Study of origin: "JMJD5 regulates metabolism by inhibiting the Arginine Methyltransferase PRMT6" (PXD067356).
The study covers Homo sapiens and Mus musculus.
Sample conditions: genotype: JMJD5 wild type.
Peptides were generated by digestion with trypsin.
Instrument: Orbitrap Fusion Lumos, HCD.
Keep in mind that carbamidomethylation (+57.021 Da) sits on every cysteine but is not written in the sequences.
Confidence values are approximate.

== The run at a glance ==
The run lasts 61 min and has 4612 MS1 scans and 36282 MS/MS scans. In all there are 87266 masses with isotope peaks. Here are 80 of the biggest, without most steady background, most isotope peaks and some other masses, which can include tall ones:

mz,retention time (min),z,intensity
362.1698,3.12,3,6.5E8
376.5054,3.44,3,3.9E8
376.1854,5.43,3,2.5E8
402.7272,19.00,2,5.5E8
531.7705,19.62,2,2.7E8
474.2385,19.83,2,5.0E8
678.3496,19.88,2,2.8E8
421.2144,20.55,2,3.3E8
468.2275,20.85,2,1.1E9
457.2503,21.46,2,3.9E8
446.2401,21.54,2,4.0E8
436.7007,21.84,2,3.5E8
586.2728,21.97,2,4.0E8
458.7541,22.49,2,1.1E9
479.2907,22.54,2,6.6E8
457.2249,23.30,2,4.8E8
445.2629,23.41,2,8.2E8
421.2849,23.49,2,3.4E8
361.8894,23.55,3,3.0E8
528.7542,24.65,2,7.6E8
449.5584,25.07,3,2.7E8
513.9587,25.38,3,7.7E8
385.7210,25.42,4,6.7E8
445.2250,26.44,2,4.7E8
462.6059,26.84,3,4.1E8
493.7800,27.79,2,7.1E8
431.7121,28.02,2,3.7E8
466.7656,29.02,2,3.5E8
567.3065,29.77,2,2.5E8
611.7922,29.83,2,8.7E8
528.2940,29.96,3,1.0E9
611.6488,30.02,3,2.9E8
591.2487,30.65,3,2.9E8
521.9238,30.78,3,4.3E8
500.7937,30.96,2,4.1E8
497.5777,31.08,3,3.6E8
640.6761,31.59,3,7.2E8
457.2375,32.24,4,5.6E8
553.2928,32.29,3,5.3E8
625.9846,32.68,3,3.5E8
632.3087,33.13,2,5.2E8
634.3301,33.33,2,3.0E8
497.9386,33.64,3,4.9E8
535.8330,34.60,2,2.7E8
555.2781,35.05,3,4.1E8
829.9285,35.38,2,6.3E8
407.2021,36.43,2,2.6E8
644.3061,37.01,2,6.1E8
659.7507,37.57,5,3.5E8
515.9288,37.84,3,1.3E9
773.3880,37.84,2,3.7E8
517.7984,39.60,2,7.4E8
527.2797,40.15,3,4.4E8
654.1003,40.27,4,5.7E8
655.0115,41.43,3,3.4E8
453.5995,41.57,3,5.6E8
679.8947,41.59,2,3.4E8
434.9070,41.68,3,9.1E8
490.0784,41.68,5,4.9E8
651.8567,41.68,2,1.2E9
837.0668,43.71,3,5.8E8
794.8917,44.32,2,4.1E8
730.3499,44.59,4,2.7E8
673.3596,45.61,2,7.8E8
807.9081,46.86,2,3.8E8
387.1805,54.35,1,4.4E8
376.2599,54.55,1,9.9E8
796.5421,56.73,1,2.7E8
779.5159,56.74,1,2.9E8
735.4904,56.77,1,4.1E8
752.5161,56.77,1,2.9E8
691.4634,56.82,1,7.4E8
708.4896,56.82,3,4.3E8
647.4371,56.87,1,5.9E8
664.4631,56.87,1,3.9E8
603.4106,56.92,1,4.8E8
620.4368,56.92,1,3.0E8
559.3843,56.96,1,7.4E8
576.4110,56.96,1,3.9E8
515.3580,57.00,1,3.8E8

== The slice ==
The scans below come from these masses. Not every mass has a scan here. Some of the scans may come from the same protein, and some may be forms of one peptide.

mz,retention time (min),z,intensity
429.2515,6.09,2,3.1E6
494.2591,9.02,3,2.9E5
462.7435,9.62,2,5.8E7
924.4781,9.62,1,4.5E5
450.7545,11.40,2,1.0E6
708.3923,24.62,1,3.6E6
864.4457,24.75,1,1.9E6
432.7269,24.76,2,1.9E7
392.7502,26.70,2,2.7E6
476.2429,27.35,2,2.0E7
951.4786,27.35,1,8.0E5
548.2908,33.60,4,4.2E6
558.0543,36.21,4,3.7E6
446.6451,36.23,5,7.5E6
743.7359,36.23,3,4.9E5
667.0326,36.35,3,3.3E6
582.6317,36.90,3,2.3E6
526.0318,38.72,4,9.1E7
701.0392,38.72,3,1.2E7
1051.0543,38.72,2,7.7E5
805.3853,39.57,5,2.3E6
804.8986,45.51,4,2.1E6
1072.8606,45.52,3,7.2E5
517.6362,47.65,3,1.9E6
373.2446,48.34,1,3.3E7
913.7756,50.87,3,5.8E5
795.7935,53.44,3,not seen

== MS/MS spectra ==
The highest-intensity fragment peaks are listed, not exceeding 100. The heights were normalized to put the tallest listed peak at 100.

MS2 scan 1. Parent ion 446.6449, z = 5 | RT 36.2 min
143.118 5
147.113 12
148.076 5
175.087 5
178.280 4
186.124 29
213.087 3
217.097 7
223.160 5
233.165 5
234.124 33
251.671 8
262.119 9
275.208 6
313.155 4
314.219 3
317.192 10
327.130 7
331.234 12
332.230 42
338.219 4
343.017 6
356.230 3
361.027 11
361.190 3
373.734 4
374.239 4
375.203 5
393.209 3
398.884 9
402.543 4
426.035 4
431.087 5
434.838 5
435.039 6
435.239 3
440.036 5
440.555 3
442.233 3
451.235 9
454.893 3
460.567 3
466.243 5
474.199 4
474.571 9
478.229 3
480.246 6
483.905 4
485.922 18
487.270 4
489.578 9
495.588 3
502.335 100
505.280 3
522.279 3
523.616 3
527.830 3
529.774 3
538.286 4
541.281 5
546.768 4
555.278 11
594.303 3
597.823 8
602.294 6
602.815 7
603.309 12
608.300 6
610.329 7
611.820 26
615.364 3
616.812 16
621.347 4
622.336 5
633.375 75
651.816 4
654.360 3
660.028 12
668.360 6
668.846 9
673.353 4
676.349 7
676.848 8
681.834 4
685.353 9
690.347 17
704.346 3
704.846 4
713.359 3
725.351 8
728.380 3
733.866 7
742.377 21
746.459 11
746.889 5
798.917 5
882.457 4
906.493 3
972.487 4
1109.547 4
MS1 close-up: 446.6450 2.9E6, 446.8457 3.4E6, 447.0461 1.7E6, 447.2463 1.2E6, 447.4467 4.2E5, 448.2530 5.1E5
Best match: NFIHRDVKPDNFLMGLGKK, 0.99
Protein: Casein kinase I isoform epsilon (CSNK1E, P49674) (or a close relative)
Ion assignments: 502.335 [y_5] | 633.375 [y_6] | 332.230 [y_3] | 234.124 [a_2] | 186.124 [internal GK] | 611.820 [b_10²⁺] | 742.377 [b_12²⁺] | 147.113 [y_1] | 603.309 [b_10-NH3²⁺] | 746.459 [y_7] | 317.192 [y_6²⁺] | 668.846 [b_11²⁺] | 262.119 [b_2] | 251.671 [y_5²⁺] | 610.329 [y_11²⁺] | 733.866 [b_12-NH3²⁺] | 602.815 [b_10-H2O²⁺] | 327.130 [internal PDN] | 668.360 [b_5] | 275.208 [y_2] | 223.160 [y_4²⁺] | 798.917 [b_13²⁺] | 375.203 [b_3] | 882.457 [b_7] | 474.199 [internal PDNF] | 373.734 [y_7²⁺] | 356.230 [internal GLGK] | 213.087 [internal PD] | 314.219 [y_3-H2O] | 522.279 [internal IHRD]

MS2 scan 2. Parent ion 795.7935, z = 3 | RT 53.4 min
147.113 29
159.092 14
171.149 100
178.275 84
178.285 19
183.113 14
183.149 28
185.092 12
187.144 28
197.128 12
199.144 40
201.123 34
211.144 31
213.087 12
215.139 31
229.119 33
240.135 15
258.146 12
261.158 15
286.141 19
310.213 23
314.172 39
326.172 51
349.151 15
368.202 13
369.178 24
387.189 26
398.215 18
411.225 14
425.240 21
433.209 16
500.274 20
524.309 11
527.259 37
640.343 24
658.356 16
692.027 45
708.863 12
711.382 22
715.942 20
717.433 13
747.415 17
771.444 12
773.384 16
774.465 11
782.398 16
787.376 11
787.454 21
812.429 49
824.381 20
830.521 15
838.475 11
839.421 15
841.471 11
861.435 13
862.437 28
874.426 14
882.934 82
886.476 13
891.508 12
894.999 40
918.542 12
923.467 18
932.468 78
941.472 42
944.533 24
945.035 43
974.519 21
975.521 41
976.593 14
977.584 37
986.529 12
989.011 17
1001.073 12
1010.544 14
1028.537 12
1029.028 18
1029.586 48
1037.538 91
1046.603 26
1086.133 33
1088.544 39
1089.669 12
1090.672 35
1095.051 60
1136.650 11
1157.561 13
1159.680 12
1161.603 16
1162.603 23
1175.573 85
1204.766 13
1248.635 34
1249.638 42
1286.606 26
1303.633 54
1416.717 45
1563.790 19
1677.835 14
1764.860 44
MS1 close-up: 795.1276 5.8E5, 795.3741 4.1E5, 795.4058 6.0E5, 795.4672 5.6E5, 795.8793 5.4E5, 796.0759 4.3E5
Best match: LTLGLVNEDVRVVQYLAELLK, 0.95
Protein: Guanine nucleotide exchange protein SMCR8 (SMCR8, Q8TEV9)
Ion assignments: 1029.586 [y_18²⁺] | 945.035 [y_16²⁺ isotope] | 894.999 [y_15²⁺] | 1086.133 [y_19²⁺] | 215.139 [b_2] | 147.113 [y_1] | 187.144 [y_3²⁺] | 944.533 [y_16²⁺] | 310.213 [b_3-H2O] | 715.942 [y_12²⁺] | 886.476 [y_15-NH3²⁺] | 1001.073 [y_17²⁺] | 197.128 [b_2-H2O] | 841.471 [b_15-H2O²⁺] | 1136.650 [y_20²⁺]

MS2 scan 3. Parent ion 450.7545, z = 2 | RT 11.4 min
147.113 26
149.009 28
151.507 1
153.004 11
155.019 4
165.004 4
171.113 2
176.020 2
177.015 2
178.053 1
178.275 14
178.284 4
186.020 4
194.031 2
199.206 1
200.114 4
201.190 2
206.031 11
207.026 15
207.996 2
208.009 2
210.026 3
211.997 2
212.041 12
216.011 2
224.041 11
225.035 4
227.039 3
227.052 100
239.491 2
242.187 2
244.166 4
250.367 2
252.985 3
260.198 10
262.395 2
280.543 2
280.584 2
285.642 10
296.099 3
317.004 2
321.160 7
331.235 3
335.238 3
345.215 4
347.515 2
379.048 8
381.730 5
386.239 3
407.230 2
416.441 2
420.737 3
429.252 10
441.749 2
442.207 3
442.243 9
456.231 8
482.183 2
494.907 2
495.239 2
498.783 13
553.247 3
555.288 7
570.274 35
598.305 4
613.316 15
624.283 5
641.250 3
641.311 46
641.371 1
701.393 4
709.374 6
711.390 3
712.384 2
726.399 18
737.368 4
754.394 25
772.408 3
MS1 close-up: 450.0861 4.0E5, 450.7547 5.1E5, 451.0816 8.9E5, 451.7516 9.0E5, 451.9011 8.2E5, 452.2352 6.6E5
Best match: (carb)-RAGQNALK, 0.85
Protein: Guanine nucleotide exchange protein SMCR8 (SMCR8, Q8TEV9)
Ion assignments: 641.311 [b_6] | 570.274 [b_5] | 147.113 [y_1] | 754.394 [b_7] | 726.399 [a_7] | 613.316 [a_6] | 260.198 [y_2] | 285.642 [b_5²⁺] | 442.243 [prec-NH3²⁺] | 456.231 [b_4] | 321.160 [b_6²⁺] | 624.283 [b_6-NH3] | 701.393 [y_7] | 737.368 [b_7-NH3] | 200.114 [b_1] | 553.247 [b_5-NH3] | 331.235 [y_3] | 242.187 [y_2-H2O] | 441.749 [prec-H2O²⁺]

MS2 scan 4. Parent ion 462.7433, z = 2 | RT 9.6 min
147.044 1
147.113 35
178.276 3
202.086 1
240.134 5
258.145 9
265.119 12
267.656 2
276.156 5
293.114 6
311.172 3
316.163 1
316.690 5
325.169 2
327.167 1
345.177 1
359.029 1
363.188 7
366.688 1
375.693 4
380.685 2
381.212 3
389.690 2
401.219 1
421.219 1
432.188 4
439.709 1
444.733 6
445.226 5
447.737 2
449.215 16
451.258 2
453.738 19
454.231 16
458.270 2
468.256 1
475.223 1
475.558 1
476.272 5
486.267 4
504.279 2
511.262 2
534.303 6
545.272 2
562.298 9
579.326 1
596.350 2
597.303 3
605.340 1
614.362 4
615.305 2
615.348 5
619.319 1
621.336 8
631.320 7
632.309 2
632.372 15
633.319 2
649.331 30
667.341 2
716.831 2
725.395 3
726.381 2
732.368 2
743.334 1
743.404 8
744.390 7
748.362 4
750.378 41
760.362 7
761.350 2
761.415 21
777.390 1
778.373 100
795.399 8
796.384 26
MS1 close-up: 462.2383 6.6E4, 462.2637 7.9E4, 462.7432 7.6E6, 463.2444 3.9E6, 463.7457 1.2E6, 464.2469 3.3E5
Best match: YERISEK, 0.99
Protein: Casein kinase I isoform epsilon (CSNK1E, P49674) (or a close relative)
Ion assignments: 778.373 [b_6] | 750.378 [a_6] | 147.113 [y_1] | 649.331 [b_5] | 761.415 [y_6] | 453.738 [prec-H2O²⁺] | 449.215 [b_3] | 454.231 [prec-NH3²⁺] | 632.372 [y_5] | 265.119 [a_2] | 258.145 [y_2-H2O] | 562.298 [b_4] | 743.404 [y_6-H2O] | 621.336 [a_5] | 744.390 [y_6-NH3] | 631.320 [b_5-H2O] | 363.188 [y_3] | 760.362 [b_6-H2O] | 293.114 [b_2] | 534.303 [a_4] | 276.156 [y_2] | 316.690 [y_5²⁺] | 615.348 [y_5-NH3] | 476.272 [y_4] | 486.267 [internal ERIS] | 614.362 [y_5-H2O] | 432.188 [b_3-NH3] | 381.212 [y_6²⁺] | 325.169 [b_5²⁺] | 761.350 [b_6-NH3] | 380.685 [b_6-H2O²⁺] | 632.309 [b_5-NH3] | 389.690 [b_6²⁺] | 545.272 [b_4-NH3] | 345.177 [y_3-H2O] | 421.219 [a_3] | 316.163 [b_5-H2O²⁺]

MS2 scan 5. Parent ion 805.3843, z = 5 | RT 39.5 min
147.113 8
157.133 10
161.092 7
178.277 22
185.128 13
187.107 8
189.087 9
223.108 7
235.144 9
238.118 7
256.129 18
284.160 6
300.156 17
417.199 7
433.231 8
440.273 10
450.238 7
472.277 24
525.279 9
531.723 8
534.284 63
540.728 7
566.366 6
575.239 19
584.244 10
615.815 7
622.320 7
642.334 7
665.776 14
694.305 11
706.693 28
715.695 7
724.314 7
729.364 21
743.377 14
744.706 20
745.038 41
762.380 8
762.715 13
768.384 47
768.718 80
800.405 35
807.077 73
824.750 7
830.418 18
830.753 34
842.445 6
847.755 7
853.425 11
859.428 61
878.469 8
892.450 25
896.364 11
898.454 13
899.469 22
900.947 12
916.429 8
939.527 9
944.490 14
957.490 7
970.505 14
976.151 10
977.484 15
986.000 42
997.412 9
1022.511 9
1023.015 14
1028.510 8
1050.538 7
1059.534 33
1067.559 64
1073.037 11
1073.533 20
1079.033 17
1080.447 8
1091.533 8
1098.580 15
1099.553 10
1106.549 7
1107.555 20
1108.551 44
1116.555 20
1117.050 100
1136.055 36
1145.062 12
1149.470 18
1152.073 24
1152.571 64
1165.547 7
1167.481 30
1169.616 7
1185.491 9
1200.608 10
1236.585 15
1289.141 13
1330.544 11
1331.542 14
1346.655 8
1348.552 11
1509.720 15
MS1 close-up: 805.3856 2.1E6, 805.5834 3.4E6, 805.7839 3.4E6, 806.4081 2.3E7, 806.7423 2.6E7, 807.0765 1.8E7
Best match: TSLDNYSDTTSYVSSVASTSSDRIPSAYPAGLSSDRHK, 0.99
Protein: Guanine nucleotide exchange protein SMCR8 (SMCR8, Q8TEV9)
Ion assignments: 768.718 [y_22³⁺ isotope] | 1067.559 [y_10] | 1152.571 [y_22²⁺ isotope] | 534.284 [y_10²⁺] | 859.428 [y_25³⁺] | 768.384 [y_22³⁺] | 745.038 [y_21³⁺ isotope] | 830.753 [y_24³⁺ isotope] | 1167.481 [b_11-H2O] | 892.450 [y_26³⁺] | 1152.073 [y_22²⁺] | 899.469 [y_8] | 729.364 [y_6] | 744.706 [y_21³⁺] | 1116.555 [y_21²⁺] | 1107.555 [y_21-H2O²⁺] | 1073.533 [y_20²⁺ isotope] | 830.418 [y_24³⁺] | 256.129 [internal PSA] | 743.377 [y_14²⁺] | 1023.015 [y_19²⁺ isotope] | 1331.542 [b_12-H2O isotope] | 970.505 [y_9] | 1348.552 [b_12] | 1330.544 [b_12-H2O] | 694.305 [b_6] | 896.364 [b_8] | 1073.037 [y_20²⁺] | 440.273 [y_3] | 189.087 [b_2] | 997.412 [b_9] | 525.279 [y_10-H2O²⁺] | 1185.491 [b_11] | 1022.511 [y_19²⁺] | 147.113 [y_1] | 1080.447 [b_10-H2O] | 1050.538 [y_10-NH3] | 450.238 [y_8²⁺] | 161.092 [a_2] | 417.199 [b_4] | 642.334 [y_5] | 715.695 [y_20³⁺] | 238.118 [internal PSA-H2O] | 615.815 [y_11²⁺] | 842.445 [y_7] | 284.160 [b_3-H2O]

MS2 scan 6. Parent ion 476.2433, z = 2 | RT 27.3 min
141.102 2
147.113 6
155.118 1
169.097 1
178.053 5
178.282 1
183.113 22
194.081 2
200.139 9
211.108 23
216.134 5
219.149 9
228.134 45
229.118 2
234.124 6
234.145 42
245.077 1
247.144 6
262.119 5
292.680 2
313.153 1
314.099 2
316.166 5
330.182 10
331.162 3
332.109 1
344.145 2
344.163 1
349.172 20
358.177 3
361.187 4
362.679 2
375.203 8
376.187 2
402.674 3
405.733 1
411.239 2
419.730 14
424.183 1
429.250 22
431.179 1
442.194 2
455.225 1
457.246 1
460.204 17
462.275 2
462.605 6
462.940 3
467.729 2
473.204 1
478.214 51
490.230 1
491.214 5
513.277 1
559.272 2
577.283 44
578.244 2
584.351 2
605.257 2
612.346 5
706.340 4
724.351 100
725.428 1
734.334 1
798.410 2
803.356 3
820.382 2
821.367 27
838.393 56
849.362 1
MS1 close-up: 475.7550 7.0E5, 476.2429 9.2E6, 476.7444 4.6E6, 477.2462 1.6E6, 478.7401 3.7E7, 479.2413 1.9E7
Best match: LNFVEDSK, 0.99
Protein: Guanine nucleotide exchange protein SMCR8 (SMCR8, Q8TEV9)
Ion assignments: 724.351 [y_6] | 838.393 [y_7] | 478.214 [y_4] | 228.134 [b_2] | 577.283 [y_5] | 234.145 [y_2] | 821.367 [y_7-NH3] | 211.108 [b_2-NH3] | 349.172 [y_3] | 460.204 [y_4-H2O] | 219.149 [internal FV-CO] | 200.139 [a_2] | 375.203 [b_3] | 234.124 [internal NF-CO] | 247.144 [internal FV] | 147.113 [y_1] | 216.134 [y_2-H2O] | 262.119 [internal NF] | 491.214 [internal FVED] | 706.340 [y_6-H2O] | 361.187 [internal NFV] | 358.177 [b_3-NH3] | 331.162 [y_3-H2O] | 559.272 [y_5-H2O] | 344.145 [internal VED] | 376.187 [internal FVE] | 229.118 [internal VE] | 314.099 [internal EDS-H2O] | 362.679 [y_6²⁺] | 820.382 [y_7-H2O] | 467.729 [prec-NH3²⁺] | 332.109 [internal EDS] | 431.179 [internal VEDS] | 457.246 [b_4-NH3] | 245.077 [internal ED] | 490.230 [internal NFVE]

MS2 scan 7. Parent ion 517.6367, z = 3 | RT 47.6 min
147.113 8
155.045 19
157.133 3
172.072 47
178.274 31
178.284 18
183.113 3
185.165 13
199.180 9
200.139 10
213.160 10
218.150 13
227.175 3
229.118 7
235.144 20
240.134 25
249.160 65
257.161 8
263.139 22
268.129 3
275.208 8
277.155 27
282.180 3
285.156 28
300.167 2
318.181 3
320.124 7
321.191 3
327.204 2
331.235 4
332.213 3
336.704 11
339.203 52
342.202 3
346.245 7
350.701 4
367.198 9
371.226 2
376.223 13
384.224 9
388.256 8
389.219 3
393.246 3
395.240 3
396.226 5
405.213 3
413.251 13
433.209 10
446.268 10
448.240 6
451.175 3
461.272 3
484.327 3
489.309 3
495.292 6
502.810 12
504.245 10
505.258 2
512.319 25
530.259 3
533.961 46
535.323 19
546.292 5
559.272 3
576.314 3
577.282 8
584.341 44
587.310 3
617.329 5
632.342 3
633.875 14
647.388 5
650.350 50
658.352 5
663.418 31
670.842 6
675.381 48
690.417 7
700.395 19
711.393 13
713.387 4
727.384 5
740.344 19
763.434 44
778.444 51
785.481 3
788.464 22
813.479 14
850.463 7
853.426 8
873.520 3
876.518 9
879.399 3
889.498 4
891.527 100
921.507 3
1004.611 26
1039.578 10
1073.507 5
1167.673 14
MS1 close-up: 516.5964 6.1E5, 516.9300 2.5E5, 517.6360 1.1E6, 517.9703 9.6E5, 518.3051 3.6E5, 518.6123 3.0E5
Best match: GNLVYIIDFGLAKK, 0.98
Protein: Casein kinase I isoform epsilon (CSNK1E, P49674) (or a close relative)
Ion assignments: 891.527 [y_8] | 778.444 [y_7] | 172.072 [b_2] | 584.341 [y_10²⁺] | 663.418 [y_6] | 285.156 [b_3] | 1004.611 [y_9] | 155.045 [b_2-NH3] | 1167.673 [y_10] | 633.875 [y_11²⁺] | 376.223 [internal LVY] | 502.810 [y_9²⁺] | 433.209 [internal IDFG] | 446.268 [y_8²⁺] | 367.198 [b_4-NH3] | 384.224 [b_4] | 275.208 [y_2] | 147.113 [y_1] | 257.161 [a_3] | 690.417 [y_12²⁺] | 346.245 [y_3] | 320.124 [internal DFG] | 342.202 [internal IID] | 389.219 [internal FGLA] | 489.309 [internal LVYI] | 873.520 [y_8-H2O] | 530.259 [b_5-NH3] | 268.129 [b_3-NH3] | 332.213 [y_6²⁺] | 318.181 [internal FGL] | 327.204 [internal NLV]

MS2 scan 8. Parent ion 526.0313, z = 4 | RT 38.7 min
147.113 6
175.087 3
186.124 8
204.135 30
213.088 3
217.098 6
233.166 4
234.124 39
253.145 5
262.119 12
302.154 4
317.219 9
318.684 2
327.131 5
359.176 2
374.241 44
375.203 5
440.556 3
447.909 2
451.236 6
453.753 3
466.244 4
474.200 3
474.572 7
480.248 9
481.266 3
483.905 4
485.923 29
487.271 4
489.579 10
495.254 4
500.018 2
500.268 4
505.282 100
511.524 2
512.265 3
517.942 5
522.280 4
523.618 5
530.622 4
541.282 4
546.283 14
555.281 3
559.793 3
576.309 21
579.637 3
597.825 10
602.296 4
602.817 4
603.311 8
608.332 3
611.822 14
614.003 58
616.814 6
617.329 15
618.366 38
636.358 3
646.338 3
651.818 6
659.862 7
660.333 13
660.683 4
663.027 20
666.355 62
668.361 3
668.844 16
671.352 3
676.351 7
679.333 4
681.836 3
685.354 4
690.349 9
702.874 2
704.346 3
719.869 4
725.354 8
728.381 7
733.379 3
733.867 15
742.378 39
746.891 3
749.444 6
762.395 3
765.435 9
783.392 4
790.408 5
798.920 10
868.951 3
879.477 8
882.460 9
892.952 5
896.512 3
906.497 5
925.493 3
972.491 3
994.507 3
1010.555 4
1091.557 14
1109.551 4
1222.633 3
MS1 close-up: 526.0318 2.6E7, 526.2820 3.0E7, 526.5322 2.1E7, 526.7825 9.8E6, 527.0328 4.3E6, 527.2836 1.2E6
Relative to scan 1, the neutral mass is about 128.09 Da lighter. The peaks in common include that scan's b_3, b_5, b_7, b_10²⁺, b_11²⁺, b_12²⁺, b_13²⁺ and y_1. Moved by the same mass, divided by the ion's charge: that scan's y_3 to 204.135 (y_2 here), y_5 to 374.241 (y_4 here), y_6 to 505.282 (y_5 here), y_6²⁺ to 253.145 (y_5²⁺ here), y_7 to 618.366 (y_6 here).
Best match: NFIHRDVKPDNFLMGLGK, 0.99
Protein: Casein kinase I isoform epsilon (CSNK1E, P49674) (or a close relative)
Ion assignments: 505.282 [y_5] | 614.003 [y_16³⁺] | 374.241 [y_4] | 742.378 [b_12²⁺] | 234.124 [a_2] | 618.366 [y_6] | 204.135 [y_2] | 576.309 [y_15³⁺] | 663.027 [y_17³⁺] | 668.844 [b_11²⁺] | 733.867 [b_12-NH3²⁺] | 546.283 [y_10²⁺] | 1091.557 [y_10] | 611.822 [b_10²⁺] | 660.333 [b_11-NH3²⁺] | 262.119 [b_2] | 798.920 [b_13²⁺] | 882.460 [b_7] | 765.435 [y_7] | 317.219 [y_3] | 603.311 [b_10-NH3²⁺] | 879.477 [y_8] | 186.124 [y_2-H2O] | 659.862 [y_12²⁺] | 147.113 [y_1] | 327.131 [internal PDN] | 375.203 [b_3] | 790.408 [b_13-NH3²⁺] | 253.145 [y_5²⁺] | 892.952 [b_15²⁺] | 1010.555 [b_8] | 602.817 [b_10-H2O²⁺] | 302.154 [internal LMG] | 530.622 [y_14³⁺] | 522.280 [internal IHRD] | 783.392 [b_6] | 495.254 [b_12³⁺] | 512.265 [b_4] | 733.379 [b_12-H2O²⁺] | 994.507 [y_9] | 1222.633 [b_10] | 668.361 [b_5] | 474.200 [internal PDNF] | 213.088 [internal PD] | 359.176 [internal MGLG]

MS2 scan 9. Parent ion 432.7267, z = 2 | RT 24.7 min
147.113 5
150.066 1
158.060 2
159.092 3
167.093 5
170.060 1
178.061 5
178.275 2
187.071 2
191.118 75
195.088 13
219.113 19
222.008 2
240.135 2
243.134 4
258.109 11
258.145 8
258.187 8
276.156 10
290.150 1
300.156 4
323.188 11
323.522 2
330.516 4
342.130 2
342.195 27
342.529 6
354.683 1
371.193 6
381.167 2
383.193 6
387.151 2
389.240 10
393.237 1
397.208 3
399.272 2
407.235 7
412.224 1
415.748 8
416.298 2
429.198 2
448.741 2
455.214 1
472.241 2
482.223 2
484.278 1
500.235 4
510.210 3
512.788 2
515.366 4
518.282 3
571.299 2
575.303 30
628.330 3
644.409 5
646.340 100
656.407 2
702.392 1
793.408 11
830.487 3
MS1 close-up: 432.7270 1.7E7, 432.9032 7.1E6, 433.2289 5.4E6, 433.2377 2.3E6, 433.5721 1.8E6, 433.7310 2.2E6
Best match: AFAGELEK, 0.99
Protein: Guanine nucleotide exchange protein SMCR8 (SMCR8, Q8TEV9)
Ion assignments: 646.340 [y_6] | 191.118 [a_2] | 575.303 [y_5] | 219.113 [b_2] | 793.408 [y_7] | 258.109 [internal AGE] | 389.240 [y_3] | 276.156 [y_2] | 258.145 [y_2-H2O] | 371.193 [internal AGEL] | 147.113 [y_1] | 243.134 [internal EL] | 300.156 [internal GEL] | 628.330 [y_6-H2O] | 397.208 [y_7²⁺] | 518.282 [y_4] | 187.071 [internal GE] | 429.198 [internal GELE] | 290.150 [b_3]

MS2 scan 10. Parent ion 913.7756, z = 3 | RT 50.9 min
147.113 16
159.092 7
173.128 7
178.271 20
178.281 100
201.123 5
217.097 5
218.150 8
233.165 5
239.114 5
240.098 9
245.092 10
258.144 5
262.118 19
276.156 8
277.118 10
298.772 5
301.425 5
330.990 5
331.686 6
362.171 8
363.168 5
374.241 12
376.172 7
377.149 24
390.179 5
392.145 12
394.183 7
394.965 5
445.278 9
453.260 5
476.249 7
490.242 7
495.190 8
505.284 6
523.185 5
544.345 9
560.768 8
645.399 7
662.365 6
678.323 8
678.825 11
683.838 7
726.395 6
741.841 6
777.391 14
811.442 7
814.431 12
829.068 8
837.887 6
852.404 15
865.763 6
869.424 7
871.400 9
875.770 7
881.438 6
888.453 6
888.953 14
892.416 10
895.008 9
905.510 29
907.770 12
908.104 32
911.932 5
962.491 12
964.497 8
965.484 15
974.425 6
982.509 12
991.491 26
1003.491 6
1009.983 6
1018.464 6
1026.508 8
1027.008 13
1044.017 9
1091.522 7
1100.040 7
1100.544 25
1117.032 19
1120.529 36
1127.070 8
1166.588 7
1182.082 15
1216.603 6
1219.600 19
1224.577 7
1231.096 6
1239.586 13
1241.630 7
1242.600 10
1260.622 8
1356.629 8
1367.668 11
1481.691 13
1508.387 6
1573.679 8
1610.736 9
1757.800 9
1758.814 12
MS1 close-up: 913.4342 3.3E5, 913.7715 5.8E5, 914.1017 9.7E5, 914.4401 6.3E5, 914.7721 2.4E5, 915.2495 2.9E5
Best match: QQHITNFLFEDFVEVDDRMVEK, 0.99
Protein: Guanine nucleotide exchange protein SMCR8 (SMCR8, Q8TEV9)
Ion assignments: 1120.529 [y_9] | 908.104 [prec-NH3³⁺] | 991.491 [y_8] | 1219.600 [y_10] | 1117.032 [y_18²⁺] | 147.113 [y_1] | 852.404 [b_7-NH3] | 965.484 [b_8-NH3] | 777.391 [y_6] | 1481.691 [y_12] | 907.770 [prec-H2O³⁺] | 392.145 [internal FED] | 1758.814 [y_14 isotope] | 982.509 [b_8] | 678.825 [b_11-H2O²⁺ isotope] | 892.416 [y_7] | 1757.800 [y_14] | 1610.736 [y_13] | 240.098 [b_2-NH3] | 362.171 [internal DFV] | 678.323 [b_11-H2O²⁺] | 276.156 [y_2] | 1356.629 [b_11-NH3] | 964.497 [b_8-H2O] | 560.768 [y_9²⁺] | 869.424 [b_7] | 476.249 [internal ITNF] | 683.838 [y_11²⁺] | 376.172 [b_3-H2O] | 394.183 [b_3] | 490.242 [b_4-NH3] | 662.365 [y_5] | 331.686 [y_5²⁺] | 239.114 [b_2-H2O] | 363.168 [internal TNF] | 258.144 [y_2-H2O]
Probable co-eluting peptide: FNDYFEFPRELDMEPYTVAGVAK (3+, m/z 913.43): 218.150 [y_2] | 262.118 [b_2] | 374.241 [y_4] | 445.278 [y_5] | 544.345 [y_6] | 905.510 [y_9]

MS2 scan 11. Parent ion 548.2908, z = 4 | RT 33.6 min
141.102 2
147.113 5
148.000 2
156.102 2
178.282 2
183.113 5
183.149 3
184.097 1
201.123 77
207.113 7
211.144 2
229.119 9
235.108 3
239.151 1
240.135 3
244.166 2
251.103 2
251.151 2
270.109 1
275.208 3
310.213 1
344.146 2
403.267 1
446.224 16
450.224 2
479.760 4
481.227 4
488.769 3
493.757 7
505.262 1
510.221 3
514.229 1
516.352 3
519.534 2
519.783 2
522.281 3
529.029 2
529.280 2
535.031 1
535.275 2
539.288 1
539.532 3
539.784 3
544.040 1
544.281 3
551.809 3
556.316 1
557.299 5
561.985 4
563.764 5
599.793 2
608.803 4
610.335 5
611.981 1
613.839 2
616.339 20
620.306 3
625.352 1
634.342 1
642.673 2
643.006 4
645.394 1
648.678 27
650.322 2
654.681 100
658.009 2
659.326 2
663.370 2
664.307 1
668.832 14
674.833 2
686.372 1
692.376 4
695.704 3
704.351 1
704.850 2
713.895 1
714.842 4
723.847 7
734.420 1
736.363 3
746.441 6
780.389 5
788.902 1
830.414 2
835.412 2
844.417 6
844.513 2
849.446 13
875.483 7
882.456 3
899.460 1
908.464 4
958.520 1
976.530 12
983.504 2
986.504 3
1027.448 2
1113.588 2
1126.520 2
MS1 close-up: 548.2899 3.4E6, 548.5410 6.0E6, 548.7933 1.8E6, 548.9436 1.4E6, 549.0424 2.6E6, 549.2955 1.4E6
Best match: DLDYTRTVLHTETEIQKK, 0.99
Protein: Guanine nucleotide exchange protein SMCR8 (SMCR8, Q8TEV9)
Ion assignments: 654.681 [y_16³⁺] | 201.123 [a_2] | 616.339 [y_15³⁺] | 976.530 [y_8] | 229.119 [b_2] | 875.483 [y_7] | 746.441 [y_6] | 557.299 [y_9²⁺] | 147.113 [y_1] | 692.376 [y_17³⁺] | 479.760 [y_8-H2O²⁺] | 561.985 [y_14³⁺] | 275.208 [y_2] | 488.769 [y_8²⁺] | 516.352 [y_4] | 251.151 [internal LH] | 344.146 [b_3] | 519.534 [y_17⁴⁺] | 663.370 [y_11²⁺] | 1113.588 [y_9] | 519.783 [y_17⁴⁺ isotope] | 613.839 [y_10²⁺] | 645.394 [y_5] | 403.267 [y_3] | 713.895 [y_12²⁺] | 544.040 [prec-NH3⁴⁺] | 539.288 [b_9²⁺] | 958.520 [y_8-H2O]

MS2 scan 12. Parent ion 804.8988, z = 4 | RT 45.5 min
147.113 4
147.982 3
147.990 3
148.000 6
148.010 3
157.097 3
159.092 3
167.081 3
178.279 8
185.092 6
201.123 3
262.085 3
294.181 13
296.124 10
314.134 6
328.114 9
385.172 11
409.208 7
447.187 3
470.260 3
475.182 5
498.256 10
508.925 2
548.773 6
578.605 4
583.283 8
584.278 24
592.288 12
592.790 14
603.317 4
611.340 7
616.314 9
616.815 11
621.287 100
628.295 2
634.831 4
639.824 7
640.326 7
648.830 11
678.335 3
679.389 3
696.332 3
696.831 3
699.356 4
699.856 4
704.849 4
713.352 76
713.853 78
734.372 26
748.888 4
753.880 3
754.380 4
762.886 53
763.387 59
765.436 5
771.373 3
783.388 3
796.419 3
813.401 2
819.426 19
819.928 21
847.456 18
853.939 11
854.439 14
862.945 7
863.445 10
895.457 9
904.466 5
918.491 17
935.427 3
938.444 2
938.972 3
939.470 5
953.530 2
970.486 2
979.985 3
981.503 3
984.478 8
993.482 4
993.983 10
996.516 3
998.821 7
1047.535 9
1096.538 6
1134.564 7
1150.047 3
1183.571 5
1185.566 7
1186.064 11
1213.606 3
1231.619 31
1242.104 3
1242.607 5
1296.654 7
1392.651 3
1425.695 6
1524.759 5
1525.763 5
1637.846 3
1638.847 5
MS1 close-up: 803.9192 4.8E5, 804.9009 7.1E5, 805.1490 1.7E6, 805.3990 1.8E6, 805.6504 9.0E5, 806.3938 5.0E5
Best match: AVSHRTISEDSIEVLSTCPSEALIPDDFK, 0.99
Protein: Guanine nucleotide exchange protein SMCR8 (SMCR8, Q8TEV9)
Ion assignments: 621.287 [y_5] | 713.853 [b_13²⁺ isotope] | 713.352 [b_13²⁺] | 763.387 [b_14²⁺ isotope] | 762.886 [b_14²⁺] | 1231.619 [y_11] | 734.372 [y_6] | 819.928 [b_15²⁺ isotope] | 819.426 [b_15²⁺] | 847.456 [y_7] | 918.491 [y_8] | 592.790 [b_11²⁺ isotope] | 854.439 [b_16-H2O²⁺ isotope] | 294.181 [y_2] | 592.288 [b_11²⁺] | 1186.064 [b_22²⁺ isotope] | 385.172 [internal PSEA] | 648.830 [b_12²⁺] | 616.815 [y_11²⁺ isotope] | 853.939 [b_16-H2O²⁺] | 863.445 [b_16²⁺ isotope] | 498.256 [internal PSEAL] | 296.124 [internal PSE-H2O] | 993.983 [b_18²⁺ isotope] | 616.314 [y_11²⁺] | 328.114 [internal PDD] | 1047.535 [y_9] | 984.478 [b_18-H2O²⁺] | 583.283 [b_11-H2O²⁺] | 640.326 [b_12-H2O²⁺ isotope] | 1134.564 [y_10] | 1185.566 [b_22²⁺] | 611.340 [internal PSEALI] | 639.824 [b_12-H2O²⁺] | 1296.654 [b_12] | 862.945 [b_16²⁺] | 409.208 [y_3] | 1425.695 [b_13] | 314.134 [internal PSE] | 185.092 [internal PS] | 548.773 [b_10²⁺] | 1096.538 [b_10] | 904.466 [b_17-H2O²⁺] | 1183.571 [b_11] | 1525.763 [b_14 isotope] | 475.182 [internal PDDF] | 1242.607 [b_23²⁺ isotope] | 765.436 [b_7] | 1638.847 [b_15 isotope] | 1524.759 [b_14] | 993.482 [b_18²⁺] | 754.380 [b_14-NH3²⁺] | 147.113 [y_1] | 696.831 [y_12²⁺ isotope] | 262.085 [internal TC] | 1637.846 [b_15] | 167.081 [internal PS-H2O] | 696.332 [y_12²⁺] | 753.880 [b_14-H2O²⁺] | 157.097 [internal PS-CO] | 981.503 [b_9] | 1242.104 [b_23²⁺] | 1213.606 [y_11-H2O] | 201.123 [internal IS] | 1150.047 [b_21²⁺] | 508.925 [b_14³⁺]

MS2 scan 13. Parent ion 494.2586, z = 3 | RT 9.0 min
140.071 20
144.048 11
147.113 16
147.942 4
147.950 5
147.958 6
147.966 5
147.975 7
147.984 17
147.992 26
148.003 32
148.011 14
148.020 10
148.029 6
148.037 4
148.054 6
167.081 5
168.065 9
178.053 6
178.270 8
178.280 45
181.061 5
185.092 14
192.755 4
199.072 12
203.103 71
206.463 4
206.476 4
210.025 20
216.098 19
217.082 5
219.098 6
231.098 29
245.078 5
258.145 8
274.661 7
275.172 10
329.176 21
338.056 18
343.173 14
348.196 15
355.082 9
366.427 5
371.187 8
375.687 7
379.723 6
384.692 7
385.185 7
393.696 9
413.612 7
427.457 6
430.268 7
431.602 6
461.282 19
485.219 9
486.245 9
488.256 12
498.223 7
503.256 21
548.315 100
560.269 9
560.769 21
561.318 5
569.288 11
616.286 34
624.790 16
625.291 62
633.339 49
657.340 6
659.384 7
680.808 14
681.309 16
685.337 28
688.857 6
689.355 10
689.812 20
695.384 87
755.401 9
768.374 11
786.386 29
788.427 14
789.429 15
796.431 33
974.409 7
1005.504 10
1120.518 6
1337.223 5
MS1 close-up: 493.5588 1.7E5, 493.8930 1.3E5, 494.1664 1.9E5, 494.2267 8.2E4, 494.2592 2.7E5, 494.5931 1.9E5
Best match: SQNRQATFSGRTK, 0.99
Protein: MAX gene-associated protein (MGA, Q8IWI9)
Ion assignments: 548.315 [y_5] | 695.384 [y_6] | 633.339 [y_11²⁺] | 796.431 [y_7] | 786.386 [b_7] | 685.337 [b_6] | 461.282 [y_4] | 216.098 [b_2] | 147.113 [y_1] | 348.196 [y_6²⁺] | 343.173 [b_6²⁺] | 488.256 [prec-H2O³⁺] | 199.072 [b_2-NH3] | 768.374 [b_7-H2O] | 689.355 [y_12-NH3²⁺ isotope] | 486.245 [b_4] | 393.696 [b_7²⁺] | 274.661 [y_5²⁺] | 384.692 [b_7-H2O²⁺] | 385.185 [b_7-NH3²⁺] | 688.857 [y_12-NH3²⁺] | 657.340 [a_6]

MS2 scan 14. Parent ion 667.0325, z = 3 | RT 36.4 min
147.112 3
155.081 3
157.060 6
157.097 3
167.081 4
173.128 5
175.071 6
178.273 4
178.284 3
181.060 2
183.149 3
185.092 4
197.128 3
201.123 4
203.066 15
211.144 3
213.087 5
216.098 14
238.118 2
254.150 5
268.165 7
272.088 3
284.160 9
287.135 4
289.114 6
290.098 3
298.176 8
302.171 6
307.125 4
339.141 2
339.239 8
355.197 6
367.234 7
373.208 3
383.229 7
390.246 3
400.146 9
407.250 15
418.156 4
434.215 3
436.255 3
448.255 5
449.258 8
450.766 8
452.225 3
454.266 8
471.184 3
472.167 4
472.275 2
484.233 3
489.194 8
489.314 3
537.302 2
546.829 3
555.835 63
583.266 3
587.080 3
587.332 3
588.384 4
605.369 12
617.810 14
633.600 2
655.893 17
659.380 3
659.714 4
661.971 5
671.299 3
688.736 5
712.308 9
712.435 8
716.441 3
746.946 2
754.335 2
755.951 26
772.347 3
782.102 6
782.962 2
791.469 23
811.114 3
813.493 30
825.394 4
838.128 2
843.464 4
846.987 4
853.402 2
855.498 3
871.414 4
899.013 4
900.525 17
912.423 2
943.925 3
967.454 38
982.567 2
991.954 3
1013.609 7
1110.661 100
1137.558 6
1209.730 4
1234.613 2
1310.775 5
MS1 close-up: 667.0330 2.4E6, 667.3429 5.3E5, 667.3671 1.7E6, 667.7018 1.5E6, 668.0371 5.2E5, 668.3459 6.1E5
Best match: SDSQASLTVPLSPQVVRSK, 0.99
Protein: Guanine nucleotide exchange protein SMCR8 (SMCR8, Q8TEV9)
Ion assignments: 1110.661 [y_10] | 555.835 [y_10²⁺] | 813.493 [y_7] | 755.951 [y_14²⁺] | 791.469 [y_15²⁺] | 900.525 [y_8] | 655.893 [y_12²⁺] | 203.066 [b_2] | 407.250 [y_7²⁺] | 216.098 [internal SQ] | 605.369 [y_11²⁺] | 400.146 [b_4-H2O] | 284.160 [internal SLT-H2O] | 450.766 [y_8²⁺] | 489.194 [b_5] | 712.435 [y_13²⁺] | 298.176 [internal TVP] | 1013.609 [y_9] | 302.171 [internal SLT] | 175.071 [a_2] | 1310.775 [y_12] | 173.128 [internal SL-CO] | 185.092 [internal SP] | 201.123 [internal SL] | 1209.730 [y_11] | 287.135 [internal SQA] | 846.987 [y_16-NH3²⁺] | 418.156 [b_4] | 871.414 [b_9-H2O] | 899.013 [y_17²⁺] | 588.384 [y_5] | 472.167 [b_5-NH3] | 167.081 [internal SP-H2O] | 471.184 [b_5-H2O] | 489.314 [y_4] | 183.149 [internal PL-CO] | 290.098 [b_3] | 373.208 [internal ASLT] | 157.097 [internal SP-CO] | 671.299 [b_7-H2O] | 772.347 [b_8-H2O] | 855.498 [y_16²⁺] | 390.246 [y_3] | 211.144 [internal PL] | 147.112 [y_1] | 546.829 [y_10-H2O²⁺] | 272.088 [b_3-H2O] | 716.441 [y_6] | 782.962 [y_15-NH3²⁺] | 746.946 [y_14-H2O²⁺]
Probable co-eluting peptide: VPGLPMSDQYVK (2+, m/z 667.34): 197.128 [b_2] | 254.150 [b_3] | 367.234 [b_4] | 537.302 [y_4] | 967.454 [y_8] | 1137.558 [y_10] | 1234.613 [y_11]

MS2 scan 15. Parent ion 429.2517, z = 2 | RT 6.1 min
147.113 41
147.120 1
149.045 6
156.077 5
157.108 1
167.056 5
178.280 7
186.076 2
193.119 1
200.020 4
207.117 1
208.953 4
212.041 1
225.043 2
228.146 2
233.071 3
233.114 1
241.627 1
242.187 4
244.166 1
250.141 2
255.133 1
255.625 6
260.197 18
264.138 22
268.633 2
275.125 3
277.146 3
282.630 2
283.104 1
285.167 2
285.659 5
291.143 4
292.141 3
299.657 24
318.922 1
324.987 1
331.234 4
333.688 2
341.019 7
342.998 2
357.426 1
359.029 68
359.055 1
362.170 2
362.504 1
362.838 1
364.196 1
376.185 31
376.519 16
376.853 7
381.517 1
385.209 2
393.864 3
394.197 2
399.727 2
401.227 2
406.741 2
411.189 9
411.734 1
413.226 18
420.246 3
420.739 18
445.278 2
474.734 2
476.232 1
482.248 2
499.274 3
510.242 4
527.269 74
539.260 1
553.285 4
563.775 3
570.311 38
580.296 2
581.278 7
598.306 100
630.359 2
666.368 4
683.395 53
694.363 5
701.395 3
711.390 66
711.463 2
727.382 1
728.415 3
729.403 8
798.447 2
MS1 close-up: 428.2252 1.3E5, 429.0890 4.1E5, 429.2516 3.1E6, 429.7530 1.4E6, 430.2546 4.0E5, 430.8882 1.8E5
Relative to scan 3, this peptide measures about 43.01 Da lighter. Shared peaks include scan 3's y_1, y_2, y_3 and y_7. Shifted by that mass, divided by the ion's charge: that scan's b_4 to 413.226, b_5 to 527.269, b_5²⁺ to 264.138, b_6 to 598.306, b_6²⁺ to 299.657.
Best match: RAGQNALK, 0.99
Protein: Guanine nucleotide exchange protein SMCR8 (SMCR8, Q8TEV9)
Ion assignments: 598.306 [b_6] | 527.269 [b_5] | 711.390 [b_7] | 683.395 [a_7] | 147.113 [y_1] | 570.311 [a_6] | 299.657 [b_6²⁺] | 264.138 [b_5²⁺] | 260.197 [y_2] | 420.739 [prec-NH3²⁺] | 413.226 [b_4] | 581.278 [b_6-NH3] | 255.625 [b_5-NH3²⁺] | 694.363 [b_7-NH3] | 510.242 [b_5-NH3] | 331.234 [y_3] | 291.143 [b_6-NH3²⁺] | 242.187 [y_2-H2O] | 420.246 [prec-H2O²⁺] | 701.395 [y_7] | 499.274 [a_5] | 580.296 [b_6-H2O] | 445.278 [y_4] | 228.146 [b_2] | 630.359 [y_6] | 285.167 [b_3] | 207.117 [b_4²⁺] | 255.133 [b_5-H2O²⁺]

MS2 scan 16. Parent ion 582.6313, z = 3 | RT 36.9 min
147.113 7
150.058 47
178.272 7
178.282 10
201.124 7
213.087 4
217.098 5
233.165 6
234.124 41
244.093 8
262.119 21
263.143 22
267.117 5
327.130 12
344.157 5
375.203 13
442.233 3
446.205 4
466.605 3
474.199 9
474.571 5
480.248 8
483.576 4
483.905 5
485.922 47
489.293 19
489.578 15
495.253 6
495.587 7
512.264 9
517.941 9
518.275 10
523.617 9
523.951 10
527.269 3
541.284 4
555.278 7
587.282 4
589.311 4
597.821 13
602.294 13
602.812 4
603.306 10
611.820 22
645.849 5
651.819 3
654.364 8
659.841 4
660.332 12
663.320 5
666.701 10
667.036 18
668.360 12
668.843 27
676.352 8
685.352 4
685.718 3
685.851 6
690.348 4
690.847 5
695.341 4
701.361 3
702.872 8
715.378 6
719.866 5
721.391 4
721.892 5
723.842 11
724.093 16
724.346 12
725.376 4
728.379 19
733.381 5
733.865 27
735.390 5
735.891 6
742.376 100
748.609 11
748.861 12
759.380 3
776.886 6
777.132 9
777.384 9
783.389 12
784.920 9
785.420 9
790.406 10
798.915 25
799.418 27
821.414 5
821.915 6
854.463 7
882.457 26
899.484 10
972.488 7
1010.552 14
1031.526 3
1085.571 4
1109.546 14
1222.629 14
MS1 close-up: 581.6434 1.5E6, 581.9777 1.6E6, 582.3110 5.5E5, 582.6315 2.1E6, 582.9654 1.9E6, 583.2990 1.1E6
Against scan 8, the neutral mass is about 355.22 Da lighter. Recurring here: that scan's b_6, b_7, b_8, b_10, b_10²⁺, b_11²⁺, b_12²⁺ and b_13²⁺. Shifted by that mass: scan 8's y_5 to 150.058 (y_1 here), y_6 to 263.143 (y_2 here).
Best match: NFIHRDVKPDNFLM, 0.99
Protein: Casein kinase I isoform epsilon (CSNK1E, P49674) (or a close relative)
Ion assignments: 742.376 [b_12²⁺] | 150.058 [y_1] | 234.124 [a_2] | 733.865 [b_12-NH3²⁺] | 799.418 [b_13²⁺ isotope] | 668.843 [b_11²⁺] | 882.457 [b_7] | 798.915 [b_13²⁺] | 263.143 [y_2] | 611.820 [b_10²⁺] | 262.119 [b_2] | 1010.552 [b_8] | 1222.629 [b_10] | 375.203 [b_3] | 668.360 [b_5] | 660.332 [b_11-NH3²⁺] | 327.130 [internal PDN] | 783.389 [b_6] | 603.306 [b_10-NH3²⁺] | 790.406 [b_13-NH3²⁺] | 474.199 [internal PDNF] | 512.264 [b_4] | 854.463 [a_7] | 587.282 [internal PDNFL] | 602.812 [b_10-H2O²⁺] | 659.841 [b_11-H2O²⁺] | 213.087 [internal PD]

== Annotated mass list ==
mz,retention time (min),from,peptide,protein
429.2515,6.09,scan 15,RAGQNALK,SMCR8
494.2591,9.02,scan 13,SQNRQATFSGRTK,MGA
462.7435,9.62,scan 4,YERISEK,CSNK1E (or a close relative)
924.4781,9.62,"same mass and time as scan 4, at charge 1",YERISEK,CSNK1E (or a close relative)
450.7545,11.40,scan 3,(carb)-RAGQNALK,SMCR8
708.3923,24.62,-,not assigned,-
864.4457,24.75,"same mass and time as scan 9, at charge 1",AFAGELEK,SMCR8
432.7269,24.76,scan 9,AFAGELEK,SMCR8
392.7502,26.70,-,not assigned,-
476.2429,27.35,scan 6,LNFVEDSK,SMCR8
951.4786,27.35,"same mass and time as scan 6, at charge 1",LNFVEDSK,SMCR8
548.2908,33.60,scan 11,DLDYTRTVLHTETEIQKK,SMCR8
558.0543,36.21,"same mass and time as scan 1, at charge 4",NFIHRDVKPDNFLMGLGKK,CSNK1E (or a close relative)
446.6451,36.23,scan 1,NFIHRDVKPDNFLMGLGKK,CSNK1E (or a close relative)
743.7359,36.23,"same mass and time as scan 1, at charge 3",NFIHRDVKPDNFLMGLGKK,CSNK1E (or a close relative)
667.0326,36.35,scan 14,SDSQASLTVPLSPQVVRSK,SMCR8
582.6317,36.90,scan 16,NFIHRDVKPDNFLM,CSNK1E (or a close relative)
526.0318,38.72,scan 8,NFIHRDVKPDNFLMGLGK,CSNK1E (or a close relative)
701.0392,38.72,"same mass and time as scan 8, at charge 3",NFIHRDVKPDNFLMGLGK,CSNK1E (or a close relative)
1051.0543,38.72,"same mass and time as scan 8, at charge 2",NFIHRDVKPDNFLMGLGK,CSNK1E (or a close relative)
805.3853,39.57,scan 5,TSLDNYSDTTSYVSSVASTSSDRIPSAYPAGLSSDRHK,SMCR8
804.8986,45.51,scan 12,AVSHRTISEDSIEVLSTCPSEALIPDDFK,SMCR8
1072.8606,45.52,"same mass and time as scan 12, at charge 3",AVSHRTISEDSIEVLSTCPSEALIPDDFK,SMCR8
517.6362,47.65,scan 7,GNLVYIIDFGLAKK,CSNK1E (or a close relative)
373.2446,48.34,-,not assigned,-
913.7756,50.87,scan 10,QQHITNFLFEDFVEVDDRMVEK,SMCR8
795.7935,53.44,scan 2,LTLGLVNEDVRVVQYLAELLK,SMCR8

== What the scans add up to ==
- Scans 1, 4, 7, 8 and 16: 5 peptides of Casein kinase I isoform epsilon (CSNK1E, P49674). These scans cover residues 123-155 and 225-231 of its 416 residues. Each could also come from a close relative.
- Scans 2, 3, 5, 6, 9, 10, 11, 12, 14 and 15: 9 peptides of Guanine nucleotide exchange protein SMCR8 (SMCR8, Q8TEV9). These scans cover residues 115-122, 190-197, 201-218, 364-385, 487-534, 666-703, 705-712 and 890-910 of its 937 residues.